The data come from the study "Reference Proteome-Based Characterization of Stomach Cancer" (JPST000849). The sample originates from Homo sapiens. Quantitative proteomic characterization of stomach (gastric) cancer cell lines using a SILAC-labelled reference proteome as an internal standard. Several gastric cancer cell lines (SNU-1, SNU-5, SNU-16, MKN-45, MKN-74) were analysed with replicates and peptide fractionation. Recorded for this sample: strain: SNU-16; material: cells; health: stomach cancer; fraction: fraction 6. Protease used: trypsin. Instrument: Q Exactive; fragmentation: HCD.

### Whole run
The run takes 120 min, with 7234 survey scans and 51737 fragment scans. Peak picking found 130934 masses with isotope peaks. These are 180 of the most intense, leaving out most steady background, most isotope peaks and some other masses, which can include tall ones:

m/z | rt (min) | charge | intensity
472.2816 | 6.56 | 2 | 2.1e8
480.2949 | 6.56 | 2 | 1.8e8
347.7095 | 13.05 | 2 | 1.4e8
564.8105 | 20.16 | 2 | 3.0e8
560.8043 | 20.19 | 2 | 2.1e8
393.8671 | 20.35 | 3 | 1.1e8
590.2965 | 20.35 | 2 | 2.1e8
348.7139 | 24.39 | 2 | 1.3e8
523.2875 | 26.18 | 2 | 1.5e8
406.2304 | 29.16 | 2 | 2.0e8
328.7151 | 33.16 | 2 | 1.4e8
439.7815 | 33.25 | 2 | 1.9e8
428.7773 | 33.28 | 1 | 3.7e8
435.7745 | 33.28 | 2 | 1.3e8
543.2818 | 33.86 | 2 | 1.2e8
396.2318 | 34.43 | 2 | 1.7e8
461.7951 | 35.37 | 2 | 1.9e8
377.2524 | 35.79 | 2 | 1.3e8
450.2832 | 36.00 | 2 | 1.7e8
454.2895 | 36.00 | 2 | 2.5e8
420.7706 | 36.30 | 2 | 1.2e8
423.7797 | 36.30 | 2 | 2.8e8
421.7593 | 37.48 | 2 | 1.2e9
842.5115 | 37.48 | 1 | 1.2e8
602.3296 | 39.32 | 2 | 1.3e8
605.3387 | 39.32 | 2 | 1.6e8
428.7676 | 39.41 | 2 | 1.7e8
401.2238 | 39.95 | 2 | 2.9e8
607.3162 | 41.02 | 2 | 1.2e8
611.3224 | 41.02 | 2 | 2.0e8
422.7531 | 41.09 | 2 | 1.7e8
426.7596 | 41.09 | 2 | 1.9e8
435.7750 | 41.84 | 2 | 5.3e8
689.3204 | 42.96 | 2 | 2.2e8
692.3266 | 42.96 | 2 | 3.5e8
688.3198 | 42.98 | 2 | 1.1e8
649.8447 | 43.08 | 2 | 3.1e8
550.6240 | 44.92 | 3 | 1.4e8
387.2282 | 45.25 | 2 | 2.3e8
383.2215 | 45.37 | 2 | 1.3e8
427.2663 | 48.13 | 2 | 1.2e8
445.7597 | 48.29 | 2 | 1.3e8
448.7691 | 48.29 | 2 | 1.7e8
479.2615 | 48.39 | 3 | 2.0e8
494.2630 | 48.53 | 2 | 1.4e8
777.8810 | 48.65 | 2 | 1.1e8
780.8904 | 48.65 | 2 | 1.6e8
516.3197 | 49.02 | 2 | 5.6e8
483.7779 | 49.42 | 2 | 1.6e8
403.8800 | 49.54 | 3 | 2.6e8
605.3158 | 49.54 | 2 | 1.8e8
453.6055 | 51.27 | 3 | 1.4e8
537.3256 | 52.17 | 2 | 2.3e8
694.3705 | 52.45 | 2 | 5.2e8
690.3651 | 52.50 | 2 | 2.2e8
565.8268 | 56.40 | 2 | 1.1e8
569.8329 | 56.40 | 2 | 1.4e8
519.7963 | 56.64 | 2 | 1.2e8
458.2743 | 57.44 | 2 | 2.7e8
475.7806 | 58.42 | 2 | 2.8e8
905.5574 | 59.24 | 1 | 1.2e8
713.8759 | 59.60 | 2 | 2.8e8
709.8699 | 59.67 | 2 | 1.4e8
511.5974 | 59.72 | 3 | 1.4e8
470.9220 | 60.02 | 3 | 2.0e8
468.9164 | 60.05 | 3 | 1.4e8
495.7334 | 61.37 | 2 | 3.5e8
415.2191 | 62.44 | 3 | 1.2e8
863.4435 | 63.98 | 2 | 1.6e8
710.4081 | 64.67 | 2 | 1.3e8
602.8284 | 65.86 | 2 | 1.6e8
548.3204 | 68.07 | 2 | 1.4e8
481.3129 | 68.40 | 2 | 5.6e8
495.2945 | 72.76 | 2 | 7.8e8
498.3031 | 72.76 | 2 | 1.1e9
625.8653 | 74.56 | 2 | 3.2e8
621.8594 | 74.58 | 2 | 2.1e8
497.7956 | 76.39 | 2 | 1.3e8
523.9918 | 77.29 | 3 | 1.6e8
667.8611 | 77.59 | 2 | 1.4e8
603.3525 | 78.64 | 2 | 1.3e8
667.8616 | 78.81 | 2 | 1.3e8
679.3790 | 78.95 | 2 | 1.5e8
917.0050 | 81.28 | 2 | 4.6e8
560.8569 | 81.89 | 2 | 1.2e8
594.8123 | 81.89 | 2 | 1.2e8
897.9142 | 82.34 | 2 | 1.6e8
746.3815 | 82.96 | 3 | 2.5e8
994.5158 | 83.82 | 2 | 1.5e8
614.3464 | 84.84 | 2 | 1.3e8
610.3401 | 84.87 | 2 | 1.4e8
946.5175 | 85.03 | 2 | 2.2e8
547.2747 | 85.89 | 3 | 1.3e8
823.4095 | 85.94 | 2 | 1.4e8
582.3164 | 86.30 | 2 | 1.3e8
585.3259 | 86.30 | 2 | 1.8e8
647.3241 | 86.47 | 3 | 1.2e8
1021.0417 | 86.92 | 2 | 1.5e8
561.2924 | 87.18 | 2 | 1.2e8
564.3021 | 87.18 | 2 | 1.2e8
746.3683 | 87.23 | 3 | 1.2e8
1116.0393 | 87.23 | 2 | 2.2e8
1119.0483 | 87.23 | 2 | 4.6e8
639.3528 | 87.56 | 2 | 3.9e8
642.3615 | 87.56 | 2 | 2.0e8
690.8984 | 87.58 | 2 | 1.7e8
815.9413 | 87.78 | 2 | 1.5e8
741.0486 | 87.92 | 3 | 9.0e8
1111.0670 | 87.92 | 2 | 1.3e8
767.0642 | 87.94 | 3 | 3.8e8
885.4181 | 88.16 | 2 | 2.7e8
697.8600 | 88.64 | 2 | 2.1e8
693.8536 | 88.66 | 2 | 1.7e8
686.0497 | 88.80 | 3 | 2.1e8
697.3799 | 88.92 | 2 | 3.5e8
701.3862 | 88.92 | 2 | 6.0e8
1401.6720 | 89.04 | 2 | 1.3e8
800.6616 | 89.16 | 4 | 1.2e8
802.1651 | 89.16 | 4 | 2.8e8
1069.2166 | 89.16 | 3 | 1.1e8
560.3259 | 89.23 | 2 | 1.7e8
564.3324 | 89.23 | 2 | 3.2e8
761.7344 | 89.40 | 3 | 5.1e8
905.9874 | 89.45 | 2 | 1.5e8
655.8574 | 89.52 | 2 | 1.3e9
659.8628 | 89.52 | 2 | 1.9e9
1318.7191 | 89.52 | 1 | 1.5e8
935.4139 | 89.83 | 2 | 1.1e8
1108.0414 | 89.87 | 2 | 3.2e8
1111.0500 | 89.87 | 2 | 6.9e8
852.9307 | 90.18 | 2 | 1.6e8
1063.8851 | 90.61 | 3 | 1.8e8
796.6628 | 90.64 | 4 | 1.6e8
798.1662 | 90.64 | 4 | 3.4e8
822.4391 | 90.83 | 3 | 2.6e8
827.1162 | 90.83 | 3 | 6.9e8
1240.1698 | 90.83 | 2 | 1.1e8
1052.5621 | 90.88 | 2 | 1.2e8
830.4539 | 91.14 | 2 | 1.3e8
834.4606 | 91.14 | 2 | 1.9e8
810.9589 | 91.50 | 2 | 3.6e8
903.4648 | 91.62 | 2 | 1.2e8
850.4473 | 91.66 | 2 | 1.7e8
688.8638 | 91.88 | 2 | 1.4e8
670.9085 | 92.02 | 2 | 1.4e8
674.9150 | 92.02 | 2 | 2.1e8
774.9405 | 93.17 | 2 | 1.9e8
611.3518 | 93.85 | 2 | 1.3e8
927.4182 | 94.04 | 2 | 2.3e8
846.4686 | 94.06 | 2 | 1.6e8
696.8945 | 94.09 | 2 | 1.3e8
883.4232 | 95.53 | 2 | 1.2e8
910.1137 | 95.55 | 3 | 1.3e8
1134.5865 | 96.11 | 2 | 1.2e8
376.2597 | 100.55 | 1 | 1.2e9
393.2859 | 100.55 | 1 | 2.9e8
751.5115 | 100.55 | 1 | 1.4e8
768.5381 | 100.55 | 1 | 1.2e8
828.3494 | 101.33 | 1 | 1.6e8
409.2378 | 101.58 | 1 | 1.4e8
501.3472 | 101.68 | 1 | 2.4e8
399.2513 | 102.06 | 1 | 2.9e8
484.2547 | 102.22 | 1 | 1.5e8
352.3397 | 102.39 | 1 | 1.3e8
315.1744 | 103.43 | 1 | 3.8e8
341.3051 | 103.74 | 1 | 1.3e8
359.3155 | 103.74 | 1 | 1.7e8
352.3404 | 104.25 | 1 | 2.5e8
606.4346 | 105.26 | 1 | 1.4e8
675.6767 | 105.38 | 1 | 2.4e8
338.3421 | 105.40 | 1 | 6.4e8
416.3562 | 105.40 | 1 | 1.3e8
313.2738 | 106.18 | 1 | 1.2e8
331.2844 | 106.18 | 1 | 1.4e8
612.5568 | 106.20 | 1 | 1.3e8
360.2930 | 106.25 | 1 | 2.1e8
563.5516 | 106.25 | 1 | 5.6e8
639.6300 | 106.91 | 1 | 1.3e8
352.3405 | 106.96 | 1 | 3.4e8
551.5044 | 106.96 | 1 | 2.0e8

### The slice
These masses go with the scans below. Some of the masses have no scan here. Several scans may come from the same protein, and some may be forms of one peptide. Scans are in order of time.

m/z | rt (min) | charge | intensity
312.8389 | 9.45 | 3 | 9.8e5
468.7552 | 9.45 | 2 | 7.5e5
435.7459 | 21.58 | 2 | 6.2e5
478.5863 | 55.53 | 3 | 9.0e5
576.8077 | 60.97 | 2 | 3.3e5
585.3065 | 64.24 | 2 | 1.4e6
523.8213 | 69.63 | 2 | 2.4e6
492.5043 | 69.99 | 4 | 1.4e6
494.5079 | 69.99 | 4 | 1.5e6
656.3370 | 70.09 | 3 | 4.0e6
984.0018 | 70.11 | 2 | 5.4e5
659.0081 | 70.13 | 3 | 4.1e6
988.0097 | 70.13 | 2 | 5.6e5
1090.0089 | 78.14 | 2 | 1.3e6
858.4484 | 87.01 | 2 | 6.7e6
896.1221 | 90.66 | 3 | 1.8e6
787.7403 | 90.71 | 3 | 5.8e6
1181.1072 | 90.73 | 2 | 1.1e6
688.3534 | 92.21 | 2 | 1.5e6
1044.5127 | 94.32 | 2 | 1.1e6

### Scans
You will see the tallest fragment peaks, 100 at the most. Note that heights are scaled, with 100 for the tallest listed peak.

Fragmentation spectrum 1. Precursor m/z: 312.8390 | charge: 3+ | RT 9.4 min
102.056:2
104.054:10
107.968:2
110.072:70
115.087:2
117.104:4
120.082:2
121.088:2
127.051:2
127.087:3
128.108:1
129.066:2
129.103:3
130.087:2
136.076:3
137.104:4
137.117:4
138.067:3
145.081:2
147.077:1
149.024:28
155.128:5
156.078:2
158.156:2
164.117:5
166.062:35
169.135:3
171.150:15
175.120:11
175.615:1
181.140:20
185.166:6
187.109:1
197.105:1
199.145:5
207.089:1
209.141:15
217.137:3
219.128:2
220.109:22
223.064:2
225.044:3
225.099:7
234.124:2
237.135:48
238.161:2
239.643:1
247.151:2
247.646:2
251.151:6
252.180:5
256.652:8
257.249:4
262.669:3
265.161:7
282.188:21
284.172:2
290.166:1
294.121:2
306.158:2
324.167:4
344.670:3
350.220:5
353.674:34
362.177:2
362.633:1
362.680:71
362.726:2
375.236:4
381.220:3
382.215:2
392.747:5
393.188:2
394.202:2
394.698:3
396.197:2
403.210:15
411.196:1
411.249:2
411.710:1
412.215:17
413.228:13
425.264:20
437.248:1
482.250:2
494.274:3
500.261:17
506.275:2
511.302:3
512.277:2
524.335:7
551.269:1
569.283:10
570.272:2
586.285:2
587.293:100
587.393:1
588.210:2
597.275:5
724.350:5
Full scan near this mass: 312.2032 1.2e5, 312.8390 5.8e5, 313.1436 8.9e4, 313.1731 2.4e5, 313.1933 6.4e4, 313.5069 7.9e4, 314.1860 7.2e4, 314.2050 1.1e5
Peak annotations: y1+ +R[+6.0201] 181.140; y2+ +T 282.188; y3+ +M 413.228; y4+ +S 500.261; y5+ +S 587.293; y6+ +H 724.350; y6++ 362.680; y7++ +V 412.215; b3+ +IVH 350.220; b3++ 175.615; b4+ +S 437.248; b4++ 219.128; y2-NH3+ 265.161; y3-NH3+ 396.197; y4-H2O+ 482.250; y5-H2O+ 569.283; y5-NH3+ 570.272; y6-H2O++ 353.674; y7-H2O++ 403.210; b5-H2O+ 506.275; a2+ 185.166; internal HS-CO 197.105; internal HS-H2O 207.089; internal VH-CO 209.141; internal HS 225.099; internal VH 237.135; internal VHS-H2O 306.158; internal VHS 324.167; M immonium 104.054; H immonium 110.072
Putative peptide: IVHSSMTR[+6.0201]
Estimated confidence: 99%
Source protein: Serine/threonine-protein phosphatase PGAM5, mitochondrial (PGAM5, Q96HS1)

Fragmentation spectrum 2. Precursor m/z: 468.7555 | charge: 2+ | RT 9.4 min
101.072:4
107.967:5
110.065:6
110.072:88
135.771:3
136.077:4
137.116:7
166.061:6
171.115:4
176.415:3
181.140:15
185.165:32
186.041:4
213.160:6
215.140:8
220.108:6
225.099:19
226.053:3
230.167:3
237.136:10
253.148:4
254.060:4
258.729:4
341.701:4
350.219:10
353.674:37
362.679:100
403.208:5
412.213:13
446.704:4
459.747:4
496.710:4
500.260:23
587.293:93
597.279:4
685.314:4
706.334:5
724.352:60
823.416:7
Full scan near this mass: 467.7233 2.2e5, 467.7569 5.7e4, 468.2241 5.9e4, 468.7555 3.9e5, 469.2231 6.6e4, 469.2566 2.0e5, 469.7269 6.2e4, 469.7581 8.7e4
Same neutral mass as scan 1, in a different charge state and at about the same time. Shared peaks include that scan's b3+, y1+, y4+, y5+, y6+, y6++ and y7++.
Peak annotations: y1+ +R[+6.0201] 181.140; y4+ +SMT 500.260; y5+ +S 587.293; y6+ +H 724.352; y6++ 362.679; y7+ +V 823.416; y7++ 412.213; b2+ +IV 213.160; b3+ +H 350.219; y6-H2O++ 353.674; y7-H2O++ 403.208; a2+ 185.165; precursor-H2O++ 459.747; internal HS 225.099; internal VH 237.136; H immonium 110.072
Putative peptide: IVHSSMTR[+6.0201]
Estimated confidence: 99%
Source protein: Serine/threonine-protein phosphatase PGAM5, mitochondrial (PGAM5, Q96HS1)

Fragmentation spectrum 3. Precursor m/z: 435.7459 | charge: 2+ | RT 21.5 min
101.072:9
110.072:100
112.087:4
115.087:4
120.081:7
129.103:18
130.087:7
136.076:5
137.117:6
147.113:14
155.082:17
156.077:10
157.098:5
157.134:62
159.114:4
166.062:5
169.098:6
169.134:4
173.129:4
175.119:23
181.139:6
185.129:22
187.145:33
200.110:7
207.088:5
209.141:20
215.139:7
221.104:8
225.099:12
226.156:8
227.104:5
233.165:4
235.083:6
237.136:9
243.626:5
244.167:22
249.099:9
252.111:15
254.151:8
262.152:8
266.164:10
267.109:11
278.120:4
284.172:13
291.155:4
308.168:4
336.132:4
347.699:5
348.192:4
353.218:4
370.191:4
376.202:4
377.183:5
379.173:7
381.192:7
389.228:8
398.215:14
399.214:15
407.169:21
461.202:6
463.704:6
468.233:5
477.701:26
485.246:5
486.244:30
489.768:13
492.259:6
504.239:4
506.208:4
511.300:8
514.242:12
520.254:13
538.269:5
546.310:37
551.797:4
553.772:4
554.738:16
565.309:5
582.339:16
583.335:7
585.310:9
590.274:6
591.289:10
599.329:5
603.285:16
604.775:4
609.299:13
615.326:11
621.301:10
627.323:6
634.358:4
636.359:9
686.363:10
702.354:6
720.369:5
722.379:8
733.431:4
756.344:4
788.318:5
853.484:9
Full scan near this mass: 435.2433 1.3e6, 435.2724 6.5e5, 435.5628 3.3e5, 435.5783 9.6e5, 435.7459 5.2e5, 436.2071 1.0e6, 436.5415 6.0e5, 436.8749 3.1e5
Peak annotations: y1+ +K 147.113; y2+ +P 244.167; y5+ +YNL 634.358; y6+ +V 733.431; b2+ +HV 237.136; b4+ +YN 514.242; b5+ +L 627.323; y1-H2O+ 129.103; y1-NH3+ 130.087; y2-H2O+ 226.156; a2+ 209.141; a4+ 486.244; a5+ 599.329; H immonium 110.072; Y immonium 136.076
Putative peptide: HVYNLPK
Estimated confidence: 95%
Source protein: Transmembrane protein 209 (TMEM209, Q96SK2)
Likely interfering peptide: ALEHSALAINHK [z=3] - b2+ 185.129; y2+ 284.172; y3+ 398.215; y4+ 511.300; y5+ 582.339; b6+ 609.299

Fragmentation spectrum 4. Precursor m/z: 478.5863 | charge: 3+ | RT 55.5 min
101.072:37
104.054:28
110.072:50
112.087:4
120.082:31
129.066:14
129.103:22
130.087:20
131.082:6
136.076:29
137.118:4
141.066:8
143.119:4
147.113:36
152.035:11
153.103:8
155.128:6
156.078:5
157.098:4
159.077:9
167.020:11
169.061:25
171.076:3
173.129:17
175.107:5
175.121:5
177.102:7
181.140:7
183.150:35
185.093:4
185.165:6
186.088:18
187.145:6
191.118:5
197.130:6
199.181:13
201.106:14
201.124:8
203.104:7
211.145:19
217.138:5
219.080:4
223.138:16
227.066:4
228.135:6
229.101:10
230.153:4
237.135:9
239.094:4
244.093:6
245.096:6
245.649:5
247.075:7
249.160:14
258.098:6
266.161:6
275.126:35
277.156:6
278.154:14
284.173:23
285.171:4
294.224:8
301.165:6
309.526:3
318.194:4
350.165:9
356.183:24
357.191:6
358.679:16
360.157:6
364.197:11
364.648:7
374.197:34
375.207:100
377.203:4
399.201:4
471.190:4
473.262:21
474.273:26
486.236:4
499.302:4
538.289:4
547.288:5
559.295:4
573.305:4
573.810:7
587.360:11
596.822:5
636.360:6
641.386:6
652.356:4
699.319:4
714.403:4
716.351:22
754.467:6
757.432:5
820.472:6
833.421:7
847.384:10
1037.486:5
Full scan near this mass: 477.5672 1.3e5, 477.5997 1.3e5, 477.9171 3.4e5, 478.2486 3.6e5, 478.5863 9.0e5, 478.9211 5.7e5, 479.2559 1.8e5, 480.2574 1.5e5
Peak annotations: y1+ +K 147.113; y2+ +M 278.154; y3+ +P 375.207; y4+ +V 474.273; y5+ +L 587.360; y7+ +DM 833.421; b2+ +HH 275.126; b3+ +V 374.197; b4+ +V 473.262; b4++ 237.135; b5++ +Q 301.165; b6+ +D 716.351; b6++ 358.679; b7+ +M 847.384; y1-H2O+ 129.103; y1-NH3+ 130.087; b3-H2O+ 356.183; b6-NH3+ 699.319; b6-NH3++ 350.165; internal VP 197.130; internal PM-CO 201.106; internal DM-CO 219.080; internal VQ 228.135; internal PM 229.101; internal QD 244.093; internal DM 247.075; internal DML 360.157; Q immonium 101.072; M immonium 104.054; H immonium 110.072
Putative peptide: HHVVQDMLVPMK
Estimated confidence: 99%
Source protein: Delta(24)-sterol reductase (DHCR24, Q15392)

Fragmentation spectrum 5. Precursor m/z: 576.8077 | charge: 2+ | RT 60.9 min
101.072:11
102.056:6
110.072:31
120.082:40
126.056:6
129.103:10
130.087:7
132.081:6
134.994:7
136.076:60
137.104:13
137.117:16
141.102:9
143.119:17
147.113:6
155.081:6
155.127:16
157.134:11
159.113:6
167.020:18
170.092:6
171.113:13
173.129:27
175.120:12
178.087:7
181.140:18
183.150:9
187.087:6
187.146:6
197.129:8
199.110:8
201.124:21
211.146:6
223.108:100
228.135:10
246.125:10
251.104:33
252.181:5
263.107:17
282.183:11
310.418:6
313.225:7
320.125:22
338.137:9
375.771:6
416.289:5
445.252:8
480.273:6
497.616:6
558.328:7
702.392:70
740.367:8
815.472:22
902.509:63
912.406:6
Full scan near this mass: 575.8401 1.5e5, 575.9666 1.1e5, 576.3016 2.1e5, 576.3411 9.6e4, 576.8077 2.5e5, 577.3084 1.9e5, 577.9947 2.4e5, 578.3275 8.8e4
Peak annotations: y1+ +R[+6.0201] 181.140; y2+ +T 282.183; y3+ +Y 445.252; y4+ +I 558.328; y6+ +GS 702.392; y7+ +L 815.472; y8+ +S 902.509; b2+ +SY 251.104; b3+ +S 338.137; b3-H2O+ 320.125; a2+ 223.108; internal LG-CO 143.119; internal LG 171.113; internal SL-CO 173.129; internal SL 201.124; Y immonium 136.076
Putative peptide: SYSLGSIYTR[+6.0201]
Estimated confidence: 99%
Source protein: Three-prime repair exonuclease 1 (TREX1, Q9NSU2)

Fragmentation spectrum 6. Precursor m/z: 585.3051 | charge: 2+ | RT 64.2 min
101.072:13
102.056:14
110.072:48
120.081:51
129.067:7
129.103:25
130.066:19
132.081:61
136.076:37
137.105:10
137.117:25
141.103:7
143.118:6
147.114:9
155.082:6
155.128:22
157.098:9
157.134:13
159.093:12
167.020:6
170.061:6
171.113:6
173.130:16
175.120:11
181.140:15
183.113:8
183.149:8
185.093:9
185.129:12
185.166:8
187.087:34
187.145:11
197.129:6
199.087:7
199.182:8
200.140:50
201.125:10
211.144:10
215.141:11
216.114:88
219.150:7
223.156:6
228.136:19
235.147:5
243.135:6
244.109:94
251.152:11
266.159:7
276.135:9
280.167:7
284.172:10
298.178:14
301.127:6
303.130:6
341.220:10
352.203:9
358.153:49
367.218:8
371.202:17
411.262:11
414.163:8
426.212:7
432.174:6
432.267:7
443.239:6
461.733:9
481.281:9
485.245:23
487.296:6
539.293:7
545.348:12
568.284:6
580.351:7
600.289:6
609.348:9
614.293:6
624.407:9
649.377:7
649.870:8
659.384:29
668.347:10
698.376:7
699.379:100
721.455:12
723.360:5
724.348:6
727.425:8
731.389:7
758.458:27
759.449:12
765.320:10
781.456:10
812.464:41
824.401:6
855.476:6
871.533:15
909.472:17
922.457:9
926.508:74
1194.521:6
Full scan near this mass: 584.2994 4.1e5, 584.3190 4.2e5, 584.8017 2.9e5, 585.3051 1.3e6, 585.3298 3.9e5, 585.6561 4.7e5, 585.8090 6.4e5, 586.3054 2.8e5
Peak annotations: y1+ +K[+8.0142] 155.128; y2+ +E 284.172; y3+ +S 371.202; y4+ +N 485.245; y6+ +LT 699.379; y7+ +I 812.464; y8+ +N 926.508; b2+ +GW 244.109; b3+ +N 358.153; y1-H2O+ 137.117; y2-H2O+ 266.159; y5-H2O+ 568.284; y8-NH3+ 909.472; b6-NH3+ 668.347; a2+ 216.114; internal TNS 303.130; internal NIL 341.220; internal TNSE 432.174; E immonium 102.056; W immonium 159.093
Putative peptide: GWNILTNSEK[+8.0142]
Estimated confidence: 99%
Source protein: NADH-ubiquinone oxidoreductase 75 kDa subunit, mitochondrial (NDUFS1, P28331)

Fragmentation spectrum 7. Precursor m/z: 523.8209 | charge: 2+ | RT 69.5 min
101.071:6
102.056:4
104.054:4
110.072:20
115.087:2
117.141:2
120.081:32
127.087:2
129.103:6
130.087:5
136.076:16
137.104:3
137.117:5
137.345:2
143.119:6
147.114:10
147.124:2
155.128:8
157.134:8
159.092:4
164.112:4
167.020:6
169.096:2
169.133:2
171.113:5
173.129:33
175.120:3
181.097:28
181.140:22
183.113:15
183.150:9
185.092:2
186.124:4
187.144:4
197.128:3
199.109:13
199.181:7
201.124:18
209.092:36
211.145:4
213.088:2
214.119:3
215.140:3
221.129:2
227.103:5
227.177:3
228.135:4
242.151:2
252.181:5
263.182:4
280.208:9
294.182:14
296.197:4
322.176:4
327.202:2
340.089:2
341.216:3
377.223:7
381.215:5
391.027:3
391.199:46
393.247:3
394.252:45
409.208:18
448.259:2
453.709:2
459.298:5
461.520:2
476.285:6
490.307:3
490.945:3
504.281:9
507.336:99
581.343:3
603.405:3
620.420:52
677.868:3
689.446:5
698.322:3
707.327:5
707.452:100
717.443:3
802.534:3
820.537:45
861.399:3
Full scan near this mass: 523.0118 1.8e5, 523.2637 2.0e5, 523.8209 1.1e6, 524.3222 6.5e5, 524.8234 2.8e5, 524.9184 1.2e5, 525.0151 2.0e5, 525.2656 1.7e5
Peak annotations: y1+ +R[+6.0201] 181.140; y2+ +V 280.208; y3+ +N 394.252; y4+ +I 507.336; y5+ +L 620.420; y6+ +S 707.452; y7+ +L 820.537; y8++ +P 459.298; b2+ +EP 227.103; y1-NH3+ 164.112; y2-NH3+ 263.182; y3-NH3+ 377.223; y4-NH3+ 490.307; y6-H2O+ 689.446; b2-H2O+ 209.092; b3-H2O+ 322.176; b4-H2O+ 409.208; a1+ 102.056; a2+ 199.109; internal LS-CO 173.129; internal LS-H2O 183.113; internal PL-CO 183.150; internal NV-CO 186.124; internal LI-CO 199.181; internal LS 201.124; internal PL 211.145; internal NV 214.119; internal LI 227.177; internal IN 228.135; internal INV 327.202; internal LIN 341.216
Putative peptide: EPLSLINVR[+6.0201]
Estimated confidence: 99%
Source protein: Serine/threonine-protein phosphatase PGAM5, mitochondrial (PGAM5, Q96HS1)

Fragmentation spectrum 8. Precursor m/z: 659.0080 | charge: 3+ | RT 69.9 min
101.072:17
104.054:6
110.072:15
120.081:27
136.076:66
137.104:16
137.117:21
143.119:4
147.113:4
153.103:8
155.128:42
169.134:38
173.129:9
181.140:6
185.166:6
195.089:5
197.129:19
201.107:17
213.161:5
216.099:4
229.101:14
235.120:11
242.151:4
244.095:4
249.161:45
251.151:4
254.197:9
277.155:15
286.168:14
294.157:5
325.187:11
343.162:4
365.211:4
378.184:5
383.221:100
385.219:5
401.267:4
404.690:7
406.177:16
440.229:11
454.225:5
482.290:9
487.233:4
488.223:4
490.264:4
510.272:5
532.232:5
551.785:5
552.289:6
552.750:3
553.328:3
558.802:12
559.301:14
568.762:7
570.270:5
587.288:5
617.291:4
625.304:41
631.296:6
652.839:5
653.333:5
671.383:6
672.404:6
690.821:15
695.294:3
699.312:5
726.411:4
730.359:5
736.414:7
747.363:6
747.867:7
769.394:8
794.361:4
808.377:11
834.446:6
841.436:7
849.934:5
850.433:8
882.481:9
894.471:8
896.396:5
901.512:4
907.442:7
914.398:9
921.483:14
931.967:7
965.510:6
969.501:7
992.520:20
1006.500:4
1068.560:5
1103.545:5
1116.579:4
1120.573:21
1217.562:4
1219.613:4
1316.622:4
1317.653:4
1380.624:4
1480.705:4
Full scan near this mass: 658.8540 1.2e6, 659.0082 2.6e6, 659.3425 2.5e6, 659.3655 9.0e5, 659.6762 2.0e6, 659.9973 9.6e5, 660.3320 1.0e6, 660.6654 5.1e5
Peak annotations: y1+ +K[+8.0142] 155.128; y2+ +M 286.168; y3+ +P 383.221; y4+ +V 482.290; y6+ +ML 726.411; y7+ +D 841.436; y8+ +Q 969.501; y9+ +V 1068.560; y11++ +HV 652.839; y14++ +EQH 849.934; b2+ +LY 277.155; b6+ 808.377; b6++ 404.690; b7+ +V 907.442; b7++ 454.225; b8+ +V 1006.500; b10++ +QD 625.304; b11+ +M 1380.624; b11++ 690.821; b12++ +L 747.363; y1-H2O+ 137.117; y3-H2O+ 365.211; b9-H2O+ 1116.579; a2+ 249.161; precursor-NH3+++ 653.333; internal VP-CO 169.134; internal LV-CO 185.166; internal VP 197.129; internal PM-CO 201.107; internal LV 213.161; internal QD-CO 216.099; internal PM 229.101; internal QD 244.095; internal VQD 343.162; Q immonium 101.072; M immonium 104.054; H immonium 110.072; Y immonium 136.076; b12++ M+1 747.867; y14++ M+1 850.433
Putative peptide: LYEQHHVVQDMLVPMK[+8.0142]
Estimated confidence: 99%
Source protein: Delta(24)-sterol reductase (DHCR24, Q15392)

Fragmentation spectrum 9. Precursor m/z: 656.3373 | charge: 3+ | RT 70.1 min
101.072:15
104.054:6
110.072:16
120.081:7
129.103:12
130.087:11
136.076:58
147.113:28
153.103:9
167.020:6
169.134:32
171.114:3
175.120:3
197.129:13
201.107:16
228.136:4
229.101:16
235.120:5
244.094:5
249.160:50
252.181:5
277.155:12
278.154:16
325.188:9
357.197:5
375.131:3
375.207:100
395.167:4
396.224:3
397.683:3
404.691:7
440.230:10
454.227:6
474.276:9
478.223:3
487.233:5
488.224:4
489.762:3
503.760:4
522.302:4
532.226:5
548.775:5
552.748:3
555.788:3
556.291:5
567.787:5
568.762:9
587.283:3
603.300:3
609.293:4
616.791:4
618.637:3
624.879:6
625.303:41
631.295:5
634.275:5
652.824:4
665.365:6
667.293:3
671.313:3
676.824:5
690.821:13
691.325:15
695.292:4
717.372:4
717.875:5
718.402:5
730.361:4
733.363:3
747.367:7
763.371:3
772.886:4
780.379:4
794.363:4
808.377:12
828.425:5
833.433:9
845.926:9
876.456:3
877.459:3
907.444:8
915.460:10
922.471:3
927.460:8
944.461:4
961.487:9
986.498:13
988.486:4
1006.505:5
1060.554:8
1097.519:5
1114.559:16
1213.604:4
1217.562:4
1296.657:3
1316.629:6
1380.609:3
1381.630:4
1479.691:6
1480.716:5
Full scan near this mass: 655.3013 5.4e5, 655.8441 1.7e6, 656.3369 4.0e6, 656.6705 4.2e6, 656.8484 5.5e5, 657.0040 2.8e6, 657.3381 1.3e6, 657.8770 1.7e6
Compared with scan 8, the neutral mass is about 8.01 Da lighter. Recurring here: scan 8's b6+, b6++, b7+, b7++, b8+, b10++, b11++ and b12++. Moved by the same mass: scan 8's y1+ to 147.113, y2+ to 278.154, y3+ to 375.207, y4+ to 474.276, y6+ to 718.402.
Peak annotations: y1+ +K 147.113; y2+ +M 278.154; y3+ +P 375.207; y4+ +V 474.276; y6+ +ML 718.402; y7+ +D 833.433; y8+ +Q 961.487; y9+ +V 1060.554; y12++ +HHV 717.372; y14++ +EQ 845.926; y15++ +Y 927.460; y15+++ 618.637; b2+ +LY 277.155; b5+ +EQH 671.313; b6+ +H 808.377; b6++ 404.691; b7+ +V 907.444; b7++ 454.227; b8+ +V 1006.505; b8++ 503.760; b9++ +Q 567.787; b10++ +D 625.303; b11++ +M 690.821; b12++ +L 747.367; y1-H2O+ 129.103; y1-NH3+ 130.087; y3-H2O+ 357.197; y8-NH3+ 944.461; y13-NH3++ 772.886; b10-NH3++ 616.791; a2+ 249.160; a6+ 780.379; internal VP-CO 169.134; internal VP 197.129; internal PM-CO 201.107; internal VQ 228.136; internal PM 229.101; internal QD 244.094; internal EQH 395.167; internal EQHH 532.226; Q immonium 101.072; M immonium 104.054; H immonium 110.072; Y immonium 136.076; b11++ M+1 691.325; y12++ M+1 717.875
Putative peptide: LYEQHHVVQDMLVPMK
Estimated confidence: 99%
Source protein: Delta(24)-sterol reductase (DHCR24, Q15392)

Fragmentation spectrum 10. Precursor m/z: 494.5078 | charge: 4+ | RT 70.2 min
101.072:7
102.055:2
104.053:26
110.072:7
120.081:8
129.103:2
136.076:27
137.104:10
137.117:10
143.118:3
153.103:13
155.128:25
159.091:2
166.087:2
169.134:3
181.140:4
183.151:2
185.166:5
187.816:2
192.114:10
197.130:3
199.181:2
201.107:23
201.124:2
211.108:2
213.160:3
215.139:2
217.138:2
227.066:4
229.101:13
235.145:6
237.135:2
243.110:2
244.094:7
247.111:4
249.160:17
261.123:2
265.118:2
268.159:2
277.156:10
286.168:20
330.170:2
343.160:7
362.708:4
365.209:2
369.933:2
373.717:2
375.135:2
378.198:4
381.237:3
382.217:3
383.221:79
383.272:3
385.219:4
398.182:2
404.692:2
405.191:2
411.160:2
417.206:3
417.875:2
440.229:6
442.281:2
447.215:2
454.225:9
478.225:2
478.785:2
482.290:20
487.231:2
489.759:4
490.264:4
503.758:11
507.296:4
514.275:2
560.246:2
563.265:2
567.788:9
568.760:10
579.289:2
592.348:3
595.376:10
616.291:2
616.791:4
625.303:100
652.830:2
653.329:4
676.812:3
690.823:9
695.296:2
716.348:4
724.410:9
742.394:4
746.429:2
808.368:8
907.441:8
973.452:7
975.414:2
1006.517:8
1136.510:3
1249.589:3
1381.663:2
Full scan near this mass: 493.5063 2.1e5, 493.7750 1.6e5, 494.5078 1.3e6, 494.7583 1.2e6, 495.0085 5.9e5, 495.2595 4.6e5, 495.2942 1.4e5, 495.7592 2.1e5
The same neutral mass as scan 8, in a different charge state and at about the same time. Recurring here: scan 8's b7++, b8+, b10++, b11++, y1+, y2+, y3+ and y4+.
Peak annotations: y1+ +K[+8.0142] 155.128; y2+ +M 286.168; y3+ +P 383.221; y3++ 192.114; y4+ +V 482.290; y5+ +L 595.376; b2+ +LY 277.156; b6+ 808.368; b6++ 404.692; b7+ +V 907.441; b7++ 454.225; b8+ +V 1006.517; b8++ 503.758; b9++ +Q 567.788; b10+ +D 1249.589; b10++ 625.303; b10+++ 417.206; b11++ +M 690.823; y1-H2O+ 137.117; y2-H2O+ 268.159; y3-H2O+ 365.209; b10-H2O++ 616.291; b10-NH3++ 616.791; a2+ 249.160; a3+ 378.198; internal VP-CO 169.134; internal LV-CO 185.166; internal VP 197.130; internal PM-CO 201.107; internal LV 213.160; internal PM 229.101; internal HV 237.135; internal QD 244.094; internal VQD 343.160; internal QDM 375.135; Q immonium 101.072; E immonium 102.055; M immonium 104.053; H immonium 110.072; Y immonium 136.076; b6++ M+1 405.191
Putative peptide: LYEQHHVVQDMLVPMK[+8.0142]
Estimated confidence: 99%
Source protein: Delta(24)-sterol reductase (DHCR24, Q15392)

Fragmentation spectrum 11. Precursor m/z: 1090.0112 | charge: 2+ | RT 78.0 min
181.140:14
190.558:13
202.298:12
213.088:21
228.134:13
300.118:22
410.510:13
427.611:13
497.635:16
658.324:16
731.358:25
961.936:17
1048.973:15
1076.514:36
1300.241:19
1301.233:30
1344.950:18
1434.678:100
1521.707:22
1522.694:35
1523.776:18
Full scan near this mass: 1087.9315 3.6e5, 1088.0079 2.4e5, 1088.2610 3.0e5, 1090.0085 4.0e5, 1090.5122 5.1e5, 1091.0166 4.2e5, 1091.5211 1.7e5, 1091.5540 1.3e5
Peak annotations: y1+ +R[+6.0201] 181.140; y5+ 731.358; y12+ 1434.678; y13+ +S 1521.707; internal PD 213.088; internal SPD 300.118
Putative peptide: LGSPDSTSPSSSPTFWNYSR[+6.0201]
Estimated confidence: 90%
Source protein: Transmembrane protein 209 (TMEM209, Q96SK2)

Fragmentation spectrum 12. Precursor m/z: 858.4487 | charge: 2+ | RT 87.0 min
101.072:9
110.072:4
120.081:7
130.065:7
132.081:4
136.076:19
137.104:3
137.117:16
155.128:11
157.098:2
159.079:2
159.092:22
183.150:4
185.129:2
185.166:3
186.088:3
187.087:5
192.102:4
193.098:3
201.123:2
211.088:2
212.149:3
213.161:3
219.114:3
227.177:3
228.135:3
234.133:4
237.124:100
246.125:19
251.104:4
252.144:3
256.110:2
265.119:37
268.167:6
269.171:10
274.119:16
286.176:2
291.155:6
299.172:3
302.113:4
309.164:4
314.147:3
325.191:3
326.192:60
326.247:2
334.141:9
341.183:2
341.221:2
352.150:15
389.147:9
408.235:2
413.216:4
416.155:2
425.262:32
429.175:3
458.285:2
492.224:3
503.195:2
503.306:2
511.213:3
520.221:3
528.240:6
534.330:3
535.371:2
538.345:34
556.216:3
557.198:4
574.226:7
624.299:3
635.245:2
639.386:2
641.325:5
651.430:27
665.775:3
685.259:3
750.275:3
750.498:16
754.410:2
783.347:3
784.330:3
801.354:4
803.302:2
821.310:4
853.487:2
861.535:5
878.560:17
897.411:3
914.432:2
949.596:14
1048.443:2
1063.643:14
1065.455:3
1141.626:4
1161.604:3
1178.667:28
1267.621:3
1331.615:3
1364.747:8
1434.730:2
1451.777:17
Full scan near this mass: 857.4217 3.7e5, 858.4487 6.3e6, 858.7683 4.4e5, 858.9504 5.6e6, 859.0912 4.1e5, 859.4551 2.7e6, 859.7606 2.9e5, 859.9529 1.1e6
Peak annotations: y1+ +K[+8.0142] 155.128; y2+ +N 269.171; y3+ +G 326.192; y4+ +V 425.262; y5+ +L 538.345; y6+ +I 651.430; y7+ +V 750.498; y8+ +Q 878.560; y9+ +A 949.596; y10+ +N 1063.643; y11+ +D 1178.667; y12+ +W 1364.747; y13+ +S 1451.777; b2+ +TY 265.119; b3+ +S 352.150; y1-H2O+ 137.117; y2-NH3+ 252.144; y3-NH3+ 309.164; y4-NH3+ 408.235; y8-NH3+ 861.535; b3-H2O+ 334.141; b4-H2O+ 520.221; b5-H2O+ 635.245; b6-NH3+ 750.275; b7-NH3+ 821.310; b9-NH3+ 1048.443; a2+ 237.124; internal VG 157.098; internal VI-CO 185.166; internal NA 186.088; internal VI 213.161; internal IL 227.177; internal QV 228.135; internal SW-CO 246.125; internal YS 251.104; internal SW-H2O 256.110; internal SW 274.119; internal AQV 299.172; internal WD 302.113; internal NAQ 314.147; internal VIL 326.247; internal QVI 341.221; internal SWD 389.147; internal NAQV 413.216; internal WDN 416.155; internal DNAQ 429.175; Q immonium 101.072; Y immonium 136.076; W immonium 159.092
Putative peptide: TYSWDNAQVILVGNK[+8.0142]
Estimated confidence: 50%
Alternative assignments: TYSWDNAQVLLVGNK[+8.0142], 50%
Source protein: Ras-related protein Rab-3D (RAB3D, O95716) (or a close relative)

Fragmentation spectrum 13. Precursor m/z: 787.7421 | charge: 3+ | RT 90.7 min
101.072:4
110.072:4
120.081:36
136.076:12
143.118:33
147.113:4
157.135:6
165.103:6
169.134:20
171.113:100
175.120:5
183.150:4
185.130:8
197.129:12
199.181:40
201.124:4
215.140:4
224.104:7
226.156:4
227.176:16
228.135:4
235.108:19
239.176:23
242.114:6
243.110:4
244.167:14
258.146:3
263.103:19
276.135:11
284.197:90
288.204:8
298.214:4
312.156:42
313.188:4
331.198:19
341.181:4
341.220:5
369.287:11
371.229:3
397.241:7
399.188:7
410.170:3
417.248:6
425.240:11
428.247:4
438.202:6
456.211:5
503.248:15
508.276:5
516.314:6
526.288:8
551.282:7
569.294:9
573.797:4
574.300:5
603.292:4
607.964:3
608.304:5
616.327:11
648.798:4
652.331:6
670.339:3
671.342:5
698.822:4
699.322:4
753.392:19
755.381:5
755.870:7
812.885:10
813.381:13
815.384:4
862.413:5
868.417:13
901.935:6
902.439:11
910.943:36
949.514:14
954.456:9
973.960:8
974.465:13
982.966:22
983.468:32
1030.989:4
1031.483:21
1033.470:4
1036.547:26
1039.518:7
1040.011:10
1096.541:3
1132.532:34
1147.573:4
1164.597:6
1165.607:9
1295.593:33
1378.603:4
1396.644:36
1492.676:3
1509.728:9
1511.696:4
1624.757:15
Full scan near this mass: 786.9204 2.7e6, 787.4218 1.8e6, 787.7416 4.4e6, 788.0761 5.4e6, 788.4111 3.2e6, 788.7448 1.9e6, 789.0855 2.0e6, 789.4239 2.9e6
Peak annotations: y1+ +K 147.113; y2+ +P 244.167; y3+ +S 331.198; y5+ +GD 503.248; y6+ +L 616.327; y7+ +H 753.392; y8+ +D 868.417; y9+ +Y 1031.483; y10+ +T 1132.532; y11+ +Y 1295.593; y12+ +T 1396.644; y12++ 698.822; y13+ +L 1509.728; y14+ +D 1624.757; y14++ 812.885; y15++ +V 862.413; y16++ +P 910.943; y17++ +S 954.456; y18++ +G 982.966; y19++ +I 1039.518; b2+ +VA 171.113; b3+ +L 284.197; y2-H2O+ 226.156; y3-H2O+ 313.188; y16-H2O++ 901.935; y18-H2O++ 973.960; y19-NH3++ 1030.989; a2+ 143.118; internal AL-CO 157.135; internal PV-CO 169.134; internal AL 185.130; internal PV 197.129; internal LI-CO 199.181; internal LT 215.140; internal GSP-H2O 224.104; internal LI 227.176; internal GSP 242.114; internal IGS 258.146; internal ALI 298.214; internal PVD 312.156; internal GSPV 341.181; internal LIGS 371.229; internal SPVD 399.188; internal PVDL 425.240; internal PVDLT 526.288; H immonium 110.072; Y immonium 136.076; y12++ M+1 699.322; y14++ M+1 813.381; y16-H2O++ M+1 902.439; y18-H2O++ M+1 974.465; y18++ M+1 983.468; y19++ M+1 1040.011
Putative peptide: VALIGSPVDLTYTYDHLGDSPK
Estimated confidence: 99%
Source protein: NADH-ubiquinone oxidoreductase 75 kDa subunit, mitochondrial (NDUFS1, P28331)

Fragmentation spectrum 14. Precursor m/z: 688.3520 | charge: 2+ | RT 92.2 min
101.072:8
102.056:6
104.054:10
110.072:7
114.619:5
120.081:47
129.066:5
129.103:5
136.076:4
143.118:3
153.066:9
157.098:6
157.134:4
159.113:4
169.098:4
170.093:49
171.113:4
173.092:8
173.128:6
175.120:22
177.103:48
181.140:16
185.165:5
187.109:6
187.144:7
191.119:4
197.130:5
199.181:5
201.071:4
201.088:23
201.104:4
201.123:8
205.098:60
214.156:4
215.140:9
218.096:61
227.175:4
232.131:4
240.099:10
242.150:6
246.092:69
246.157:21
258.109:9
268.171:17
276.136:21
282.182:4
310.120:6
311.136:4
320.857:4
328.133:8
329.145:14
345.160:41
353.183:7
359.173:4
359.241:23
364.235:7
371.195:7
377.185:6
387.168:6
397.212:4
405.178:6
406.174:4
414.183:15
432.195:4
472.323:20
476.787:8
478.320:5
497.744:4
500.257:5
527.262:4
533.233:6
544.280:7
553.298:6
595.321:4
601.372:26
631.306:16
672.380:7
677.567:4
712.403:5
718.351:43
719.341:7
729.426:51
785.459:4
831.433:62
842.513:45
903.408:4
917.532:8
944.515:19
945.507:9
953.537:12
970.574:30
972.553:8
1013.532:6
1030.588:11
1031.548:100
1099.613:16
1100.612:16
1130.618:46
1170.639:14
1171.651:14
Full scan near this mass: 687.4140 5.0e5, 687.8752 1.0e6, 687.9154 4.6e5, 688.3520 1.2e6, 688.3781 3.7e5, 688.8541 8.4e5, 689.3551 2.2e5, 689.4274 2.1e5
Peak annotations: y1+ +R[+6.0201] 181.140; y2+ +S 268.171; y3+ +E 397.212; y4+ +F 544.280; y6+ +SS 718.351; y7+ +L 831.433; y8+ +I 944.515; y9+ +S 1031.548; y10+ +V 1130.618; b2+ +NM 246.092; b3+ +V 345.160; b4+ +S 432.195; y9-H2O+ 1013.532; b3-NH3+ 328.133; b4-H2O+ 414.183; b5-H2O+ 527.262; a2+ 218.096; internal VS-CO 159.113; internal VS-H2O 169.098; internal SI-CO 173.128; internal VS 187.109; internal IL-CO 199.181; internal SI 201.123; internal IL 227.175; E immonium 102.056; M immonium 104.054; F immonium 120.081
Putative peptide: NMVSILSSFESR[+6.0201]
Estimated confidence: 99%
Source protein: Exocyst complex component 7 (EXOC7, Q9UPT5)

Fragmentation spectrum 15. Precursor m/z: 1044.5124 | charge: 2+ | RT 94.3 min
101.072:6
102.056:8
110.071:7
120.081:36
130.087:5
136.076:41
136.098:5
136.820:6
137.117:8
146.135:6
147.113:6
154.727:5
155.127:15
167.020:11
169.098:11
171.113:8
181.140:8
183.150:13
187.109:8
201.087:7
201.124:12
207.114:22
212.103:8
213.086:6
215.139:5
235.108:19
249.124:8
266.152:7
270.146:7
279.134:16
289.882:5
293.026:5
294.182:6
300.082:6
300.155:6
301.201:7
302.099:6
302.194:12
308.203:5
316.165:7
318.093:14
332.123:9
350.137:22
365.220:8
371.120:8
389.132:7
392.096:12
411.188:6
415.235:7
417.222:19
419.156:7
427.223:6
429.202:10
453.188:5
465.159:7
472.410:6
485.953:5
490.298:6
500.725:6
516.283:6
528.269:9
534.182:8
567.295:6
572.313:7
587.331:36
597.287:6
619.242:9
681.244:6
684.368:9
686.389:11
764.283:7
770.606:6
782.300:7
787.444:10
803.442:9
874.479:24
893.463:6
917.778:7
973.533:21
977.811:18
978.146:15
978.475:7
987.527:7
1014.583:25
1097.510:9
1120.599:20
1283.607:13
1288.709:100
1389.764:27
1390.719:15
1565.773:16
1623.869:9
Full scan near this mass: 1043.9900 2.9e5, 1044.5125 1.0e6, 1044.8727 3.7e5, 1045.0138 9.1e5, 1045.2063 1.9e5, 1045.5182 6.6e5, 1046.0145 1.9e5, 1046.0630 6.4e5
Peak annotations: y1+ +K[+8.0142] 155.127; y2+ +F 302.194; y3+ +D 417.222; y5+ +GI 587.331; y6+ +V 686.389; y7+ +T 787.444; y8+ +S 874.479; y9+ +V 973.533; y10+ +F 1120.599; y12+ +PA 1288.709; y13+ +T 1389.764; y15+ +SF 1623.869; b2+ +YA 235.108; b3+ +D 350.137; b4+ +D 465.159; y1-H2O+ 137.117; b3-H2O+ 332.123; b5-H2O+ 534.182; b6-H2O+ 681.244; b7-H2O+ 782.300; a2+ 207.114; internal PA 169.098; internal GI 171.113; internal VS 187.109; internal TV 201.124; internal FT 249.124; internal TPA 270.146; internal DDS-H2O 300.082; internal ADD 302.099; internal PAF 316.165; internal DDS 318.093; internal ADDS 389.132; internal PAFV 415.235; F immonium 120.081; Y immonium 136.076
Putative peptide: YADDSFTPAFVSTVGIDFK[+8.0142]
Estimated confidence: 99%
Source protein: Ras-related protein Rab-3D (RAB3D, O95716) (or a close relative)

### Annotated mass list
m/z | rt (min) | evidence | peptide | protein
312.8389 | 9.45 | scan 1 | IVHSSMTR[+6.0201] | PGAM5
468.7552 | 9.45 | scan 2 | IVHSSMTR[+6.0201] | PGAM5
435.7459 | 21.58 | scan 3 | HVYNLPK | TMEM209
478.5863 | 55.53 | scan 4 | HHVVQDMLVPMK | DHCR24
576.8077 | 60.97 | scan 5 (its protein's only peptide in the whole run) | SYSLGSIYTR[+6.0201] | TREX1 (rests on one peptide)
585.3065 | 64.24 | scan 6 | GWNILTNSEK[+8.0142] | NDUFS1
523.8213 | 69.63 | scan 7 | EPLSLINVR[+6.0201] | PGAM5
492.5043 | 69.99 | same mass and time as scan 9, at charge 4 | LYEQHHVVQDMLVPMK | DHCR24
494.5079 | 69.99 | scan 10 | LYEQHHVVQDMLVPMK[+8.0142] | DHCR24
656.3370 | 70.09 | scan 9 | LYEQHHVVQDMLVPMK | DHCR24
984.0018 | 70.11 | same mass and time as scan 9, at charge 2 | LYEQHHVVQDMLVPMK | DHCR24
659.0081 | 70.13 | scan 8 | LYEQHHVVQDMLVPMK[+8.0142] | DHCR24
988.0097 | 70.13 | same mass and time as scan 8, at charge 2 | LYEQHHVVQDMLVPMK[+8.0142] | DHCR24
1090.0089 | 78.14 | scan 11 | LGSPDSTSPSSSPTFWNYSR[+6.0201] | TMEM209
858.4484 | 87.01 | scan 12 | TYSWDNAQVILVGNK[+8.0142] (I or L uncertain) | RAB3D (or a close relative)
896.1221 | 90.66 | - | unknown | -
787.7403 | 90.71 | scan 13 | VALIGSPVDLTYTYDHLGDSPK | NDUFS1
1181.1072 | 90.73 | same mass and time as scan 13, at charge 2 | VALIGSPVDLTYTYDHLGDSPK | NDUFS1
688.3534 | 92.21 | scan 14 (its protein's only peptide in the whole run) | NMVSILSSFESR[+6.0201] | EXOC7 (rests on one peptide)
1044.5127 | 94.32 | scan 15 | YADDSFTPAFVSTVGIDFK[+8.0142] | RAB3D (or a close relative)

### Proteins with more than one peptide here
- Scans 1, 2 and 7: 2 peptides of Serine/threonine-protein phosphatase PGAM5, mitochondrial (PGAM5, Q96HS1). These scans cover residues 66-74 and 145-152 of its 289 residues.
- Scans 3 and 11: 2 peptides of Transmembrane protein 209 (TMEM209, Q96SK2). These scans cover residues 258-277 and 513-519 of its 561 residues.
- Scans 4, 8, 9 and 10: 2 peptides of Delta(24)-sterol reductase (DHCR24, Q15392). These scans cover residues 377-392 of its 516 residues.
- Scans 6 and 13: 2 peptides of NADH-ubiquinone oxidoreductase 75 kDa subunit, mitochondrial (NDUFS1, P28331). These scans cover residues 99-108 and 429-450 of its 727 residues.
- Scans 12 and 15: 2 peptides of Ras-related protein Rab-3D (RAB3D, O95716). These scans cover residues 42-60 and 122-136 of its 219 residues. Each could also come from a close relative.